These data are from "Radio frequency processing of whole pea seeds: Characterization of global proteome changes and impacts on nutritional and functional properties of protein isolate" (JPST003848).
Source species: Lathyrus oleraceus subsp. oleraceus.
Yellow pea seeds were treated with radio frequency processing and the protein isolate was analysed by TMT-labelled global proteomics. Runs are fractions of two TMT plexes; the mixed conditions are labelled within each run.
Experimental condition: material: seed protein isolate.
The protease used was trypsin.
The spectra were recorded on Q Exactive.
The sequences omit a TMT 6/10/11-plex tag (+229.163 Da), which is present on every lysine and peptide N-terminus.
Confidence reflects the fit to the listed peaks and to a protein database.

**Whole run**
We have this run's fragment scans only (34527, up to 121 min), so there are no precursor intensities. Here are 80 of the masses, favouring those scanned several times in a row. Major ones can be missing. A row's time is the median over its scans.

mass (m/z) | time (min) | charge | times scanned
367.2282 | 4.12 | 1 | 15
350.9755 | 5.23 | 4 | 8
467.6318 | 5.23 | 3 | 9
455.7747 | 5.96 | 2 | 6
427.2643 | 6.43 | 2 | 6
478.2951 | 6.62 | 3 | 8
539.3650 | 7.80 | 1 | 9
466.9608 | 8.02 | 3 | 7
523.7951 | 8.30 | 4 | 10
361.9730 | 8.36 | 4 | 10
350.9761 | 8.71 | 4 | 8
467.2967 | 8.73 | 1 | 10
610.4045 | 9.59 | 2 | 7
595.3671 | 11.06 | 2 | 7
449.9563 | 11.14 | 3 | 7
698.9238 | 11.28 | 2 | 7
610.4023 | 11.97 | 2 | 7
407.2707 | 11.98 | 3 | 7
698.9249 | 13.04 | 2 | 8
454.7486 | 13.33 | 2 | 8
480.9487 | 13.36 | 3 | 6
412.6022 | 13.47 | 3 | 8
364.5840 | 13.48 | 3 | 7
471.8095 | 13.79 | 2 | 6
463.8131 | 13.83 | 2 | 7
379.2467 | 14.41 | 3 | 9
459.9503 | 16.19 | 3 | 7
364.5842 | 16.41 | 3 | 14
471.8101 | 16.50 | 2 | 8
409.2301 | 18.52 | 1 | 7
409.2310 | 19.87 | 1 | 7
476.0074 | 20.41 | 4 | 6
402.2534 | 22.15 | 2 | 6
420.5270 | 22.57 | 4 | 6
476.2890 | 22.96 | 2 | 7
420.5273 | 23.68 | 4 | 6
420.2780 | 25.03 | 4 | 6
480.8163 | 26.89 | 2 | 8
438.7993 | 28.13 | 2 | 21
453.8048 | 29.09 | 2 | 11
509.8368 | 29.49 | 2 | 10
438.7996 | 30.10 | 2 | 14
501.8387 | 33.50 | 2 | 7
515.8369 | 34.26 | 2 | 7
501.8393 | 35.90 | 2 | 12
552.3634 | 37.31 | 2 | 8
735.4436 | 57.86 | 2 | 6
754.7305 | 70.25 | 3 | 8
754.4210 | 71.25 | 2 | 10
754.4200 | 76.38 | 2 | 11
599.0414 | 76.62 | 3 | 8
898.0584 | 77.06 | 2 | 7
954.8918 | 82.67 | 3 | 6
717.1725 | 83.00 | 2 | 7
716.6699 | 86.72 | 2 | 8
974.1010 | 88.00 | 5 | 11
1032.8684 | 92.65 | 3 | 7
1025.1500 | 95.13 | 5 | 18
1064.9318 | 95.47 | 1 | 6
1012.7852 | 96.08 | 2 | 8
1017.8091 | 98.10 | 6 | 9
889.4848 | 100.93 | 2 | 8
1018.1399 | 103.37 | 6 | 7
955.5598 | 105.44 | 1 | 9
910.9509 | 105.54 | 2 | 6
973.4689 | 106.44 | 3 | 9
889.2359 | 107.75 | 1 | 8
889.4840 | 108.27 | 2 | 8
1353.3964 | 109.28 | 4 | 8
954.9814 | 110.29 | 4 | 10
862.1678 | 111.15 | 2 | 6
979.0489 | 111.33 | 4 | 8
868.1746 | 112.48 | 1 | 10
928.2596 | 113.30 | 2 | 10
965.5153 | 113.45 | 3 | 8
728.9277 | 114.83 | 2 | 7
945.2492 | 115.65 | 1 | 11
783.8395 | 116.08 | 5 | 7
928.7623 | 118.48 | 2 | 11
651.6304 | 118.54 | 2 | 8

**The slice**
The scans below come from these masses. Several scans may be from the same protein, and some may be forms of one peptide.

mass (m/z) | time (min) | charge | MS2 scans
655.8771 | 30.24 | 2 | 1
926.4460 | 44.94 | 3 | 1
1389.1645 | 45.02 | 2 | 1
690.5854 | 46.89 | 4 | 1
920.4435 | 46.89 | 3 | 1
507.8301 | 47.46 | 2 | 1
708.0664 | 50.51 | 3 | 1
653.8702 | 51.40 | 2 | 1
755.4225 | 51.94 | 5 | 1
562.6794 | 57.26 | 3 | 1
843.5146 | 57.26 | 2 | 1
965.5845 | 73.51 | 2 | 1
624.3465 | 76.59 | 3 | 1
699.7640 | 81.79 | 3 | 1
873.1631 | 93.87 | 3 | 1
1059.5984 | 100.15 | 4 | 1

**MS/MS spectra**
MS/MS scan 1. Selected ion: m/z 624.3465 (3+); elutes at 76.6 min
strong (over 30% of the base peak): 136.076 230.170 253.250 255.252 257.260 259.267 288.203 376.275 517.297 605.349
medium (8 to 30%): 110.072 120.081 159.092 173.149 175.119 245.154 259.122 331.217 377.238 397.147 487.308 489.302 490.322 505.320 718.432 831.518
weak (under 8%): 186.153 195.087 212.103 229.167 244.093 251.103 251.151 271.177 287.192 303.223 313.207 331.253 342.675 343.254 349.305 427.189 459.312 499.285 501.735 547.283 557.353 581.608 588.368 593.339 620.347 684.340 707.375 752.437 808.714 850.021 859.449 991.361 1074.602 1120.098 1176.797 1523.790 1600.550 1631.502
Assignment: FLDILQDLHGSDIR [0.99]
From: a variant or close relative of Phosphoenolpyruvate carboxylase (P51062)
Peak assignments: 110.072 [immonium H]; 120.081 [immonium F]; 175.119 [y1]; 230.170 [tag ion]; 271.177 [y2-NH3]; 288.203 [y2]; 342.675 [y6 2+]; 377.238 [b1]; 397.147 [int HGSD]; 490.322 [b2]; 547.283 [y5]; 605.349 [b3]; 684.340 [y6]; 718.432 [b4]; 831.518 [b5]; 1074.602 [b7]

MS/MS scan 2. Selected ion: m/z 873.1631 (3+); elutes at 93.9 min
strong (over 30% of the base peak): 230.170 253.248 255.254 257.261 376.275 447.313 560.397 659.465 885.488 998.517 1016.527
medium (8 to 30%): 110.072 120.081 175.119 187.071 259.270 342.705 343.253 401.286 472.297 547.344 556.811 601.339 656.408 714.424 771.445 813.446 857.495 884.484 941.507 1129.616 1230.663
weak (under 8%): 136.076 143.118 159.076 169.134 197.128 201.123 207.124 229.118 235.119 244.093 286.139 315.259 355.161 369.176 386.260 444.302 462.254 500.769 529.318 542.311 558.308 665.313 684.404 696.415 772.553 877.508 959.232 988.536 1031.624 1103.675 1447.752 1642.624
Assignment: LEELGNMLTGLDAGDSIVIAK [0.90]
From: a variant or close relative of Phosphoenolpyruvate carboxylase (P51062)
Peak assignments: 159.076 [int TG]; 187.071 [int DA]; 201.123 [int SI]; 229.118 [int LD]; 230.170 [tag ion]; 244.093 [int DAG]; 286.139 [int GLD]; 315.259 [a1]; 343.253 [b1]; 376.275 [y1]; 444.302 [a2]; 447.313 [y2]; 472.297 [b2]; 560.397 [y3]; 601.339 [b3]; 659.465 [y4]; 696.415 [b4-H2O]; 714.424 [b4]; 771.445 [b5]; 772.553 [y5]; 857.495 [a6]; 885.488 [b6]; 988.536 [a7]; 998.517 [b7-H2O]; 1016.527 [b7]; 1031.624 [y8]; 1129.616 [b8]; 1230.663 [b9]

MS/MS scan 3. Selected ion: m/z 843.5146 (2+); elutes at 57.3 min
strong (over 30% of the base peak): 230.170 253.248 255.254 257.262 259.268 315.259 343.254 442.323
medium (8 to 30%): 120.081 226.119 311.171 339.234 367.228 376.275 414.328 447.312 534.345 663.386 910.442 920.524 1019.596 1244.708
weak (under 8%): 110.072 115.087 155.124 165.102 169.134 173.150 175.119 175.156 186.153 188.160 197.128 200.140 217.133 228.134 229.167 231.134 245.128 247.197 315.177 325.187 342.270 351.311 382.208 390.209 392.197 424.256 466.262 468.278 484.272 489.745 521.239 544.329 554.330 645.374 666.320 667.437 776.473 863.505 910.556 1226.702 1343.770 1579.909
Assignment: IVPQVGSIESAK [0.99]
From: Uncharacterized protein (KIW84_053655, A0A9D5AJ26)
Peak assignments: 230.170 [tag ion]; 315.259 [a1]; 325.187 [int VPQ]; 343.254 [b1]; 376.275 [y1]; 382.208 [int PQVG]; 414.328 [a2]; 424.256 [int VPQV]; 442.323 [b2]; 447.312 [y2]; 534.345 [y3]; 645.374 [y4-H2O]; 663.386 [y4]; 667.437 [b4]; 776.473 [y5]; 863.505 [y6]; 910.556 [b7]; 920.524 [y7]; 1019.596 [y8]; 1226.702 [y10-H2O]; 1244.708 [y10]; 1343.770 [y11]

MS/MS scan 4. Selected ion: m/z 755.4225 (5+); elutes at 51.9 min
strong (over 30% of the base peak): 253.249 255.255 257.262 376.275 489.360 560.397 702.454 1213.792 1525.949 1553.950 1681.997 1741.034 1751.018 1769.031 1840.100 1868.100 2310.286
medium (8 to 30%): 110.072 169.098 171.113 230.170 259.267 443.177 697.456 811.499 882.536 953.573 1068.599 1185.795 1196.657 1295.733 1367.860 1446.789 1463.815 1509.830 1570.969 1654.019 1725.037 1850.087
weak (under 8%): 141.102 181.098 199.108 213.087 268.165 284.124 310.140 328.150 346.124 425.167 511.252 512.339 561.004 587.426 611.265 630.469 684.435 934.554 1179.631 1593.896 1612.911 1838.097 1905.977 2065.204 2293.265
Assignment: KDGPKPGWQSVPTEDPAVQDAANHAIK [0.99]
From: Cysteine proteinase inhibitor (KIW84_044763, A0A9D4XGY3)
Peak assignments: 110.072 [immonium H]; 141.102 [int PA-CO]; 169.098 [int PA]; 171.113 [int AV]; 181.098 [int PT-H2O]; 199.108 [int PT]; 213.087 [int DP]; 230.170 [tag ion]; 268.165 [int PAV]; 284.124 [int DPA]; 310.140 [int PTE-H2O]; 328.150 [int PTE]; 346.124 [int TED]; 376.275 [y1]; 443.177 [int PTED]; 489.360 [y2]; 511.252 [int PAVQD]; 512.339 [int GPK]; 560.397 [y3]; 587.426 [b1]; 611.265 [int PTEDPA]; 684.435 [b7 2+]; 697.456 [y4]; 702.454 [b2]; 811.499 [y5]; 882.536 [y6]; 934.554 [b11 2+]; 953.573 [y7]; 1068.599 [y8]; 1179.631 [y9-NH3]; 1185.795 [a5]; 1196.657 [y9]; 1213.792 [b5]; 1295.733 [y10]; 1367.860 [b7]; 1446.789 [y12-NH3]; 1463.815 [y12]; 1525.949 [a8]; 1553.950 [b8]; 1681.997 [b9]; 1741.034 [a10]; 1751.018 [b10-H2O]; 1769.031 [b10]; 1840.100 [a11]; 1850.087 [b11-H2O]; 1868.100 [b11]; 1905.977 [y16]; 2310.286 [b15]

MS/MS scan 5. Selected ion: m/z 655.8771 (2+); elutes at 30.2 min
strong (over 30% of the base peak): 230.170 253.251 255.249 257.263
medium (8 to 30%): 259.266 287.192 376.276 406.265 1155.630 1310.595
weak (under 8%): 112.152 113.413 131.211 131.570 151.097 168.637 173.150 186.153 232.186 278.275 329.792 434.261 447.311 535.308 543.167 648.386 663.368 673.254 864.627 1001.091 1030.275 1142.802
Assignment: GFTQSNAK [0.90]
From: Activator of Hsp90 ATPase AHSA1-like N-terminal domain-containing protein (KIW84_032320, A0A9D4XU02)
Peak assignments: 230.170 [tag ion]; 287.192 [b1]; 376.276 [y1]; 406.265 [a2]; 434.261 [b2]; 447.311 [y2]; 535.308 [b3]; 648.386 [y4]; 663.368 [b4]

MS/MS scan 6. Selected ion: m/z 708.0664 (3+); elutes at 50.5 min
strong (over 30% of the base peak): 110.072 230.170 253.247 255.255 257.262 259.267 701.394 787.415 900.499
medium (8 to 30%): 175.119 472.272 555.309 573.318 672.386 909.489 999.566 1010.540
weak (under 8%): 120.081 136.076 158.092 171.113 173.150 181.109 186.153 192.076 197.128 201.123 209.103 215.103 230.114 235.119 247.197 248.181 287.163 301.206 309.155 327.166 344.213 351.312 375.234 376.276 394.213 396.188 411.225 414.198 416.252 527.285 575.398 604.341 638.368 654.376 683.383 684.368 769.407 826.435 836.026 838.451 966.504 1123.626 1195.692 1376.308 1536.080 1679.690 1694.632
Assignment: NQTVDLVLTAHPTQSIR [0.99]
From: a variant or close relative of Phosphoenolpyruvate carboxylase (P51062)
Peak assignments: 110.072 [immonium H]; 158.092 [y1-NH3]; 175.119 [y1]; 181.109 [int AH-CO]; 201.123 [int TV]; 209.103 [int AH]; 215.103 [int VD]; 230.114 [int QT]; 230.170 [tag ion]; 235.119 [int HP]; 309.155 [int PTQ-H2O]; 327.166 [int PTQ]; 344.213 [b1]; 375.234 [y3]; 414.198 [int PTQS]; 472.272 [b2]; 527.285 [int PTQSI]; 555.309 [b3-H2O]; 573.318 [b3]; 604.341 [y5]; 654.376 [b4-H2O]; 672.386 [b4]; 683.383 [y6-H2O]; 684.368 [y6-NH3]; 701.394 [y6]; 769.407 [b5-H2O]; 787.415 [b5]; 838.451 [y7]; 900.499 [b6]; 909.489 [y8]; 999.566 [b7]; 1010.540 [y9]; 1123.626 [y10]; 1195.692 [b9-H2O]

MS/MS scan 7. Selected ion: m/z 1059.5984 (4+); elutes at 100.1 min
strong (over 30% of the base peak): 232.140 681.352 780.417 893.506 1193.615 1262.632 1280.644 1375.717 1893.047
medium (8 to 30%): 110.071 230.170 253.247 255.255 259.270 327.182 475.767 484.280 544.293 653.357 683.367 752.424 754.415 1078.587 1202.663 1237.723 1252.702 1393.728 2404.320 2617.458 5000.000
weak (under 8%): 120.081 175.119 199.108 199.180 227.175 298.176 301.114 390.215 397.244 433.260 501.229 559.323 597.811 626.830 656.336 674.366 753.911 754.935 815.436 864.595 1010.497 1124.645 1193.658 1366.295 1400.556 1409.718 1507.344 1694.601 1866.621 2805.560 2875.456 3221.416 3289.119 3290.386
Assignment: EAGGHVIGQDSLILLVPTVVDLVGDRDIPVIAAGGIVDGR [0.90]
From: Uncharacterized protein (KIW84_053655, A0A9D5AJ26)
Peak assignments: 110.071 [immonium H]; 175.119 [y1]; 199.108 [int PT]; 199.180 [int LI-CO]; 227.175 [int LI]; 230.170 [tag ion]; 232.140 [y2]; 298.176 [int VPT]; 301.114 [int GQD]; 397.244 [int VPTV]; 475.767 [b8 2+]; 544.293 [b4]; 559.323 [y5]; 653.357 [a5]; 656.336 [y7-NH3]; 681.352 [b5]; 752.424 [a6]; 753.911 [b13 2+]; 754.935 [y15 2+]; 780.417 [b6]; 815.436 [y9]; 893.506 [b7]; 1078.587 [b9]; 1124.645 [y12]; 1193.615 [b10]; 1193.658 [y24-H2O 2+]; 1202.663 [y24 2+]; 1237.723 [y13]; 1262.632 [b11-H2O]; 1280.644 [b11]; 1375.717 [b12-H2O]; 1393.728 [b12]; 1893.047 [y19]; 2404.320 [y24]

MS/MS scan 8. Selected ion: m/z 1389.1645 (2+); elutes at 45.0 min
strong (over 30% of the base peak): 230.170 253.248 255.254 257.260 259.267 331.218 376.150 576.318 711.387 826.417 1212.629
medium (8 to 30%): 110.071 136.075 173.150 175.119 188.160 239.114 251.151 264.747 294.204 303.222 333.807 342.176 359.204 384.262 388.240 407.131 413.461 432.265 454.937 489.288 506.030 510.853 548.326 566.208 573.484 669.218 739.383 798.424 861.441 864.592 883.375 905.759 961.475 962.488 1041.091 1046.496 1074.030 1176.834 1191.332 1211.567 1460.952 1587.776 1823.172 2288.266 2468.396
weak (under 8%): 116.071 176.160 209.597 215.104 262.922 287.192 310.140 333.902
Assignment: TTGSYSYGGSPYDIHTSSLSQPSR [0.99]
From: Oleosin (KIW84_050867, A0A9D4WKG4)
Peak assignments: 110.071 [immonium H]; 136.075 [immonium Y]; 175.119 [y1]; 230.170 [tag ion]; 303.222 [a1]; 331.218 [b1]; 342.176 [y3-NH3]; 359.204 [y3]; 376.150 [int PYD]; 432.265 [b2]; 489.288 [b3]; 548.326 [a4]; 576.318 [b4]; 711.387 [a5]; 739.383 [b5]; 798.424 [a6]; 826.417 [b6]; 861.441 [y8]; 962.488 [y9]; 1046.496 [b8]; 1212.629 [y11]; 1587.776 [y14]

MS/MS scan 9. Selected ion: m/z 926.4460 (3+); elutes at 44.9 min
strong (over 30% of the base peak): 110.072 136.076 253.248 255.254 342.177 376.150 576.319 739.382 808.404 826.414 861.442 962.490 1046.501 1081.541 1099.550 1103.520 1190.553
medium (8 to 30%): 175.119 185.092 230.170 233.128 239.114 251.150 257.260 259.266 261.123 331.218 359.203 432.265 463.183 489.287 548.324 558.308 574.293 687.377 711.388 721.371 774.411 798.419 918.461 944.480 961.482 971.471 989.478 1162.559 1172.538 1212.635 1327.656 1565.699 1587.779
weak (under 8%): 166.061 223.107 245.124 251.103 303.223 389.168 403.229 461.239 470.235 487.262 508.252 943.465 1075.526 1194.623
The same neutral mass as scan 8, in a different charge state and at about the same time. The peaks in common include scan 8's b6, b8, y1, y3, y8, y9, y11 and y14.
Assignment: TTGSYSYGGSPYDIHTSSLSQPSR [0.99]
From: Oleosin (KIW84_050867, A0A9D4WKG4)
Peak assignments: 110.072 [immonium H]; 136.076 [immonium Y]; 175.119 [y1]; 185.092 [int SP]; 223.107 [int SY-CO]; 230.170 [tag ion]; 233.128 [int PY-CO]; 239.114 [int HT]; 245.124 [y2-NH3]; 251.103 [int SY]; 251.150 [int IH]; 261.123 [int PY]; 303.223 [a1]; 331.218 [b1]; 342.177 [y3-NH3]; 359.203 [y3]; 376.150 [int PYD]; 432.265 [b2]; 463.183 [int SPYD]; 470.235 [y4-NH3]; 487.262 [y4]; 489.287 [b3]; 548.324 [a4]; 558.308 [b4-H2O]; 574.293 [y5]; 576.319 [b4]; 687.377 [y6]; 711.388 [a5]; 721.371 [b5-H2O]; 739.382 [b5]; 774.411 [y7]; 798.419 [a6]; 808.404 [b6-H2O]; 826.414 [b6]; 861.442 [y8]; 944.480 [y9-H2O]; 961.482 [a7]; 962.490 [y9]; 971.471 [b7-H2O]; 989.478 [b7]; 1046.501 [b8]; 1075.526 [a9]; 1081.541 [y10-H2O]; 1099.550 [y10]; 1103.520 [b9]; 1162.559 [a10]; 1172.538 [b10-H2O]; 1190.553 [b10]; 1194.623 [y11-H2O]; 1212.635 [y11]; 1327.656 [y12]; 1565.699 [b13]; 1587.779 [y14]

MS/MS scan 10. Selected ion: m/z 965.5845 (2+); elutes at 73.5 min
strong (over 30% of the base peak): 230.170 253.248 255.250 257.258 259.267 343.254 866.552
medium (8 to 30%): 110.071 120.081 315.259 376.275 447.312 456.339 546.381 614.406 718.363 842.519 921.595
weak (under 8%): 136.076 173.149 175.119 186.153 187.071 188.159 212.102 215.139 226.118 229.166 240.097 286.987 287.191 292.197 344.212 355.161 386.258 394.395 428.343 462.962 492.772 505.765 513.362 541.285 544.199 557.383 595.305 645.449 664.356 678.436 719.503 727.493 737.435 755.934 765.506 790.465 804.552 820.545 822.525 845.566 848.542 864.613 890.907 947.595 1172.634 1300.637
Assignment: LITGLDAGDSIVVAK [0.99]
From: Phosphoenolpyruvate carboxylase (P51062)
Peak assignments: 230.170 [tag ion]; 315.259 [a1]; 343.254 [b1]; 376.275 [y1]; 428.343 [a2]; 447.312 [y2]; 456.339 [b2]; 546.381 [y3]; 557.383 [b3]; 614.406 [b4]; 645.449 [y4]; 727.493 [b5]; 842.519 [b6]; 845.566 [y6]; 1172.634 [b10]

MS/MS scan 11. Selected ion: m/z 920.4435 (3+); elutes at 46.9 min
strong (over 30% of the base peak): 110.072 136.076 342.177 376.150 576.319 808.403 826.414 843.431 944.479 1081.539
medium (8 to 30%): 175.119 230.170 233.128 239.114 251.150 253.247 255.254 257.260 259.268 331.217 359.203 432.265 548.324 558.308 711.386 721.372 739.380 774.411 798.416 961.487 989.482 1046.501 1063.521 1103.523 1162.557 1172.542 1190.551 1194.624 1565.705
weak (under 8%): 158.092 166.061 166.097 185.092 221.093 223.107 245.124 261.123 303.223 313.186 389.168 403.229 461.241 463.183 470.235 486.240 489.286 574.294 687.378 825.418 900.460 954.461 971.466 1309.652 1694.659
Against scan 8, the neutral mass is about 18.01 Da lighter. Shared peaks include that scan's b2, b3, b4, b5, b6, b8, y1 and y3. Moved by the same mass: that scan's y8 to 843.431, y9 to 944.479, y11 to 1194.624.
Assignment: TTGSYSYGGSPYDIHTS[-18.0106]SLSQPSR [0.85]
From: Oleosin (KIW84_050867, A0A9D4WKG4)
Peak assignments: 110.072 [immonium H]; 136.076 [immonium Y]; 158.092 [y1-NH3]; 175.119 [y1]; 185.092 [int SP]; 221.093 [int YG]; 230.170 [tag ion]; 233.128 [int PY-CO]; 239.114 [int HT]; 245.124 [y2-NH3]; 251.150 [int IH]; 261.123 [int PY]; 303.223 [a1]; 331.217 [b1]; 342.177 [y3-NH3]; 359.203 [y3]; 376.150 [int PYD]; 432.265 [b2]; 463.183 [int SPYD]; 470.235 [y4-NH3]; 489.286 [b3]; 548.324 [a4]; 558.308 [b4-H2O]; 574.294 [y5]; 576.319 [b4]; 687.378 [y6]; 711.386 [a5]; 721.372 [b5-H2O]; 739.380 [b5]; 774.411 [y7]; 798.416 [a6]; 808.403 [b6-H2O]; 825.418 [y8-H2O]; 826.414 [b6]; 843.431 [y8]; 944.479 [y9]; 961.487 [a7]; 971.466 [b7-H2O]; 989.482 [b7]; 1046.501 [b8]; 1063.521 [y10-H2O]; 1081.539 [y10]; 1103.523 [b9]; 1162.557 [a10]; 1172.542 [b10-H2O]; 1190.551 [b10]; 1194.624 [y11]; 1309.652 [y12]; 1565.705 [b13]

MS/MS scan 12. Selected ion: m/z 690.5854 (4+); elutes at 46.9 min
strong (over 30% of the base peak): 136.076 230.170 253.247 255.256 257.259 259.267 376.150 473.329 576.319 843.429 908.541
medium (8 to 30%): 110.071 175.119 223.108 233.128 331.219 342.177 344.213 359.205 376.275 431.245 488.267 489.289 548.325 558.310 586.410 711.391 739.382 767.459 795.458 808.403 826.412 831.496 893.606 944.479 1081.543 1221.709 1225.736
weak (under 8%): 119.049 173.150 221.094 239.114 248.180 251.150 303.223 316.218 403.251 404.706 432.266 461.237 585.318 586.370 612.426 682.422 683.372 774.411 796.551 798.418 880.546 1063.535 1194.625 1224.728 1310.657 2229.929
The same neutral mass as scan 11, in a different charge state and at about the same time. Shared peaks include scan 11's b6, y1, y3, y7, y8, y9, y10 and y11.
Assignment: TTGSYSYGGSPYDIHTS[-18.0106]SLSQPSR [0.80]
From: Oleosin (KIW84_050867, A0A9D4WKG4), if the peptide is right
Peak assignments: 110.071 [immonium H]; 136.076 [immonium Y]; 175.119 [y1]; 230.170 [tag ion]; 303.223 [a1]; 331.219 [b1]; 342.177 [y3-NH3]; 359.205 [y3]; 376.150 [int PYD]; 432.266 [b2]; 489.289 [b3]; 548.325 [a4]; 558.310 [b4-H2O]; 576.319 [b4]; 711.391 [a5]; 739.382 [b5]; 774.411 [y7]; 798.418 [a6]; 808.403 [b6-H2O]; 826.412 [b6]; 843.429 [y8]; 944.479 [y9]; 1063.535 [y10-H2O]; 1081.543 [y10]; 1194.625 [y11]

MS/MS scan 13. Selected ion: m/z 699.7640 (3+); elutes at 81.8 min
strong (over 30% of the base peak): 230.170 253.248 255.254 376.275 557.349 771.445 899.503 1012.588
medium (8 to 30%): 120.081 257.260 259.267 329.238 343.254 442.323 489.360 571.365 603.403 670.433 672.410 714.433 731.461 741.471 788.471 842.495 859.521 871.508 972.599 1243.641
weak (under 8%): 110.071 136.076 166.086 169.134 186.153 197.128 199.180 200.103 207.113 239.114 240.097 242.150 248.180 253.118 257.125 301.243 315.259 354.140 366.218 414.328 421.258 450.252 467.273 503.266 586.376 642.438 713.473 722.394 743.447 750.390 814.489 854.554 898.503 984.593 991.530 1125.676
Assignment: LVEEAQLIIQQNIK [0.99]
From: Uncharacterized protein (KIW84_053655, A0A9D5AJ26)
Peak assignments: 200.103 [int AQ]; 230.170 [tag ion]; 242.150 [int QL]; 257.125 [int QQ]; 315.259 [a1]; 343.254 [b1]; 376.275 [y1]; 414.328 [a2]; 442.323 [b2]; 489.360 [y2]; 571.365 [b3]; 586.376 [y3-NH3]; 603.403 [y3]; 714.433 [y4-NH3]; 731.461 [y4]; 743.447 [a5]; 771.445 [b5]; 842.495 [y5-NH3]; 859.521 [y5]; 871.508 [a6]; 899.503 [b6]; 972.599 [y6]; 984.593 [a7]; 1012.588 [b7]; 1125.676 [b8]

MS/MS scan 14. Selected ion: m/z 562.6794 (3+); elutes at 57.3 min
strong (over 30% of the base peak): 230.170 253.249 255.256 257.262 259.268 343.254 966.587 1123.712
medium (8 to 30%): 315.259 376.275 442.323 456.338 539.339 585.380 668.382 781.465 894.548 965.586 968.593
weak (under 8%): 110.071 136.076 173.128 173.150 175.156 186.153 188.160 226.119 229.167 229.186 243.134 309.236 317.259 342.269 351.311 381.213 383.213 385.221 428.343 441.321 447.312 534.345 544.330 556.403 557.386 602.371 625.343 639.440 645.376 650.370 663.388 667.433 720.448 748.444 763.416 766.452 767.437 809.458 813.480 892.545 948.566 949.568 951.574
Same neutral mass as scan 3, in a different charge state and at about the same time. Shared peaks include scan 3's b1, b2, b4, y1, y2, y3 and y4.
Assignment: IVPQVGSIESAK [0.90]
From: Uncharacterized protein (KIW84_053655, A0A9D5AJ26)
Peak assignments: 230.170 [tag ion]; 315.259 [a1]; 343.254 [b1]; 376.275 [y1]; 442.323 [b2]; 447.312 [y2]; 534.345 [y3]; 639.440 [a4]; 645.376 [y4-H2O]; 663.388 [y4]; 667.433 [b4]; 892.545 [b7-H2O]

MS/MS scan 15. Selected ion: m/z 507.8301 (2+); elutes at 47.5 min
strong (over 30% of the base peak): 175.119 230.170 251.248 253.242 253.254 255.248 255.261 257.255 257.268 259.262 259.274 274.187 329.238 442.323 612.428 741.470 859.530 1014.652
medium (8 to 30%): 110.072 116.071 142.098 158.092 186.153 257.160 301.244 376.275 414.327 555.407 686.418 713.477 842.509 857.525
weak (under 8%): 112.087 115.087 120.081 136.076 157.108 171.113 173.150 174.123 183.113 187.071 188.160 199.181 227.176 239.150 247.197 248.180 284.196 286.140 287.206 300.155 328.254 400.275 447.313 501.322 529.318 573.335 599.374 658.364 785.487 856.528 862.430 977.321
Assignment: VLLGEVR [0.98]
From: a variant or close relative of Phosphoenolpyruvate carboxylase (P51062)
Peak assignments: 112.087 [immonium R-NH3]; 157.108 [y1-H2O]; 158.092 [y1-NH3]; 175.119 [y1]; 230.170 [tag ion]; 257.160 [y2-NH3]; 274.187 [y2]; 284.196 [int LLG]; 286.140 [int GEV]; 300.155 [int LGE]; 301.244 [a1]; 329.238 [b1]; 414.327 [a2]; 442.323 [b2]; 555.407 [b3]; 573.335 [y5]; 612.428 [b4]; 686.418 [y6]; 713.477 [a5]; 741.470 [b5]; 1014.652 [prec]

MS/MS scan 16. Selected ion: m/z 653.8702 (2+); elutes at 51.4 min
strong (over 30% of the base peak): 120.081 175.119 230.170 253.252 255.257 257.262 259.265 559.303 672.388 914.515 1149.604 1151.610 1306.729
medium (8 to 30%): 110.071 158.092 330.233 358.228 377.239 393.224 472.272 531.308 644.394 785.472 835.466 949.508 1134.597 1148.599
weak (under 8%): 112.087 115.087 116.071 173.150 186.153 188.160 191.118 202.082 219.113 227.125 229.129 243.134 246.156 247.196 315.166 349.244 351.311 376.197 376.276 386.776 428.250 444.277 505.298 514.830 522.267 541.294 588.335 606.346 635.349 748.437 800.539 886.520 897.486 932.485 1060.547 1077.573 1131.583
Assignment: QNSLLEFAR [0.99]
From: Cysteine proteinase inhibitor (KIW84_044763, A0A9D4XGY3)
Peak assignments: 112.087 [immonium R-NH3]; 120.081 [immonium F]; 158.092 [y1-NH3]; 175.119 [y1]; 229.129 [y2-NH3]; 230.170 [tag ion]; 246.156 [y2]; 315.166 [int NSL]; 330.233 [a1]; 358.228 [b1]; 376.197 [y3-NH3]; 393.224 [y3]; 428.250 [int NSLL]; 444.277 [a2]; 472.272 [b2]; 522.267 [y4]; 531.308 [a3]; 541.294 [b3-H2O]; 559.303 [b3]; 635.349 [y5]; 644.394 [a4]; 672.388 [b4]; 748.437 [y6]; 785.472 [b5]; 835.466 [y7]; 886.520 [a6]; 897.486 [b6-NH3]; 914.515 [b6]; 932.485 [y8-NH3]; 949.508 [y8]; 1306.729 [prec]

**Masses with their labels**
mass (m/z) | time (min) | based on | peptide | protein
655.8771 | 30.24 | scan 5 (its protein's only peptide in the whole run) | GFTQSNAK | Activator of Hsp90 ATPase AHSA1-like N-terminal domain-containing protein (A0A9D4XU02) (rests on one peptide)
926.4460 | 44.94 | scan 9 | TTGSYSYGGSPYDIHTSSLSQPSR | Oleosin (A0A9D4WKG4)
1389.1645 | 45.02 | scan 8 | TTGSYSYGGSPYDIHTSSLSQPSR | Oleosin (A0A9D4WKG4)
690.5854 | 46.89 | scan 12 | TTGSYSYGGSPYDIHTS[-18.0106]SLSQPSR (uncertain) | Oleosin (A0A9D4WKG4), if the peptide is right
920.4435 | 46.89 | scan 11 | TTGSYSYGGSPYDIHTS[-18.0106]SLSQPSR | Oleosin (A0A9D4WKG4)
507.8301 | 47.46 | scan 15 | VLLGEVR | a variant or close relative of Phosphoenolpyruvate carboxylase (P51062)
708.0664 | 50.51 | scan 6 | NQTVDLVLTAHPTQSIR | a variant or close relative of Phosphoenolpyruvate carboxylase (P51062)
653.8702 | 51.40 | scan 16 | QNSLLEFAR | Cysteine proteinase inhibitor (A0A9D4XGY3)
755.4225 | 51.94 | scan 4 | KDGPKPGWQSVPTEDPAVQDAANHAIK | Cysteine proteinase inhibitor (A0A9D4XGY3)
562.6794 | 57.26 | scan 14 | IVPQVGSIESAK | Uncharacterized protein (A0A9D5AJ26)
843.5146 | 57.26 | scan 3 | IVPQVGSIESAK | Uncharacterized protein (A0A9D5AJ26)
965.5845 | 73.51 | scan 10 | LITGLDAGDSIVVAK | Phosphoenolpyruvate carboxylase (P51062)
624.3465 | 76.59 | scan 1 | FLDILQDLHGSDIR | a variant or close relative of Phosphoenolpyruvate carboxylase (P51062)
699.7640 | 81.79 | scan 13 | LVEEAQLIIQQNIK | Uncharacterized protein (A0A9D5AJ26)
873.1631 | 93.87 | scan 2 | LEELGNMLTGLDAGDSIVIAK | a variant or close relative of Phosphoenolpyruvate carboxylase (P51062)
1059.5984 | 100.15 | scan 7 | EAGGHVIGQDSLILLVPTVVDLVGDRDIPVIAAGGIVDGR | Uncharacterized protein (A0A9D5AJ26)

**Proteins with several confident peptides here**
- Scans 1, 2, 6, 10 and 15: 5 peptides of Phosphoenolpyruvate carboxylase (P51062) or of its close relatives.
- Scans 3, 7, 13 and 14: 3 peptides of Uncharacterized protein (KIW84_053655, A0A9D5AJ26). These scans cover residues 113-124, 140-179 and 317-330 of its 330 residues.
- Scans 4 and 16: 2 peptides of Cysteine proteinase inhibitor (KIW84_044763, A0A9D4XGY3). These scans cover residues 76-84 and 151-177 of its 245 residues.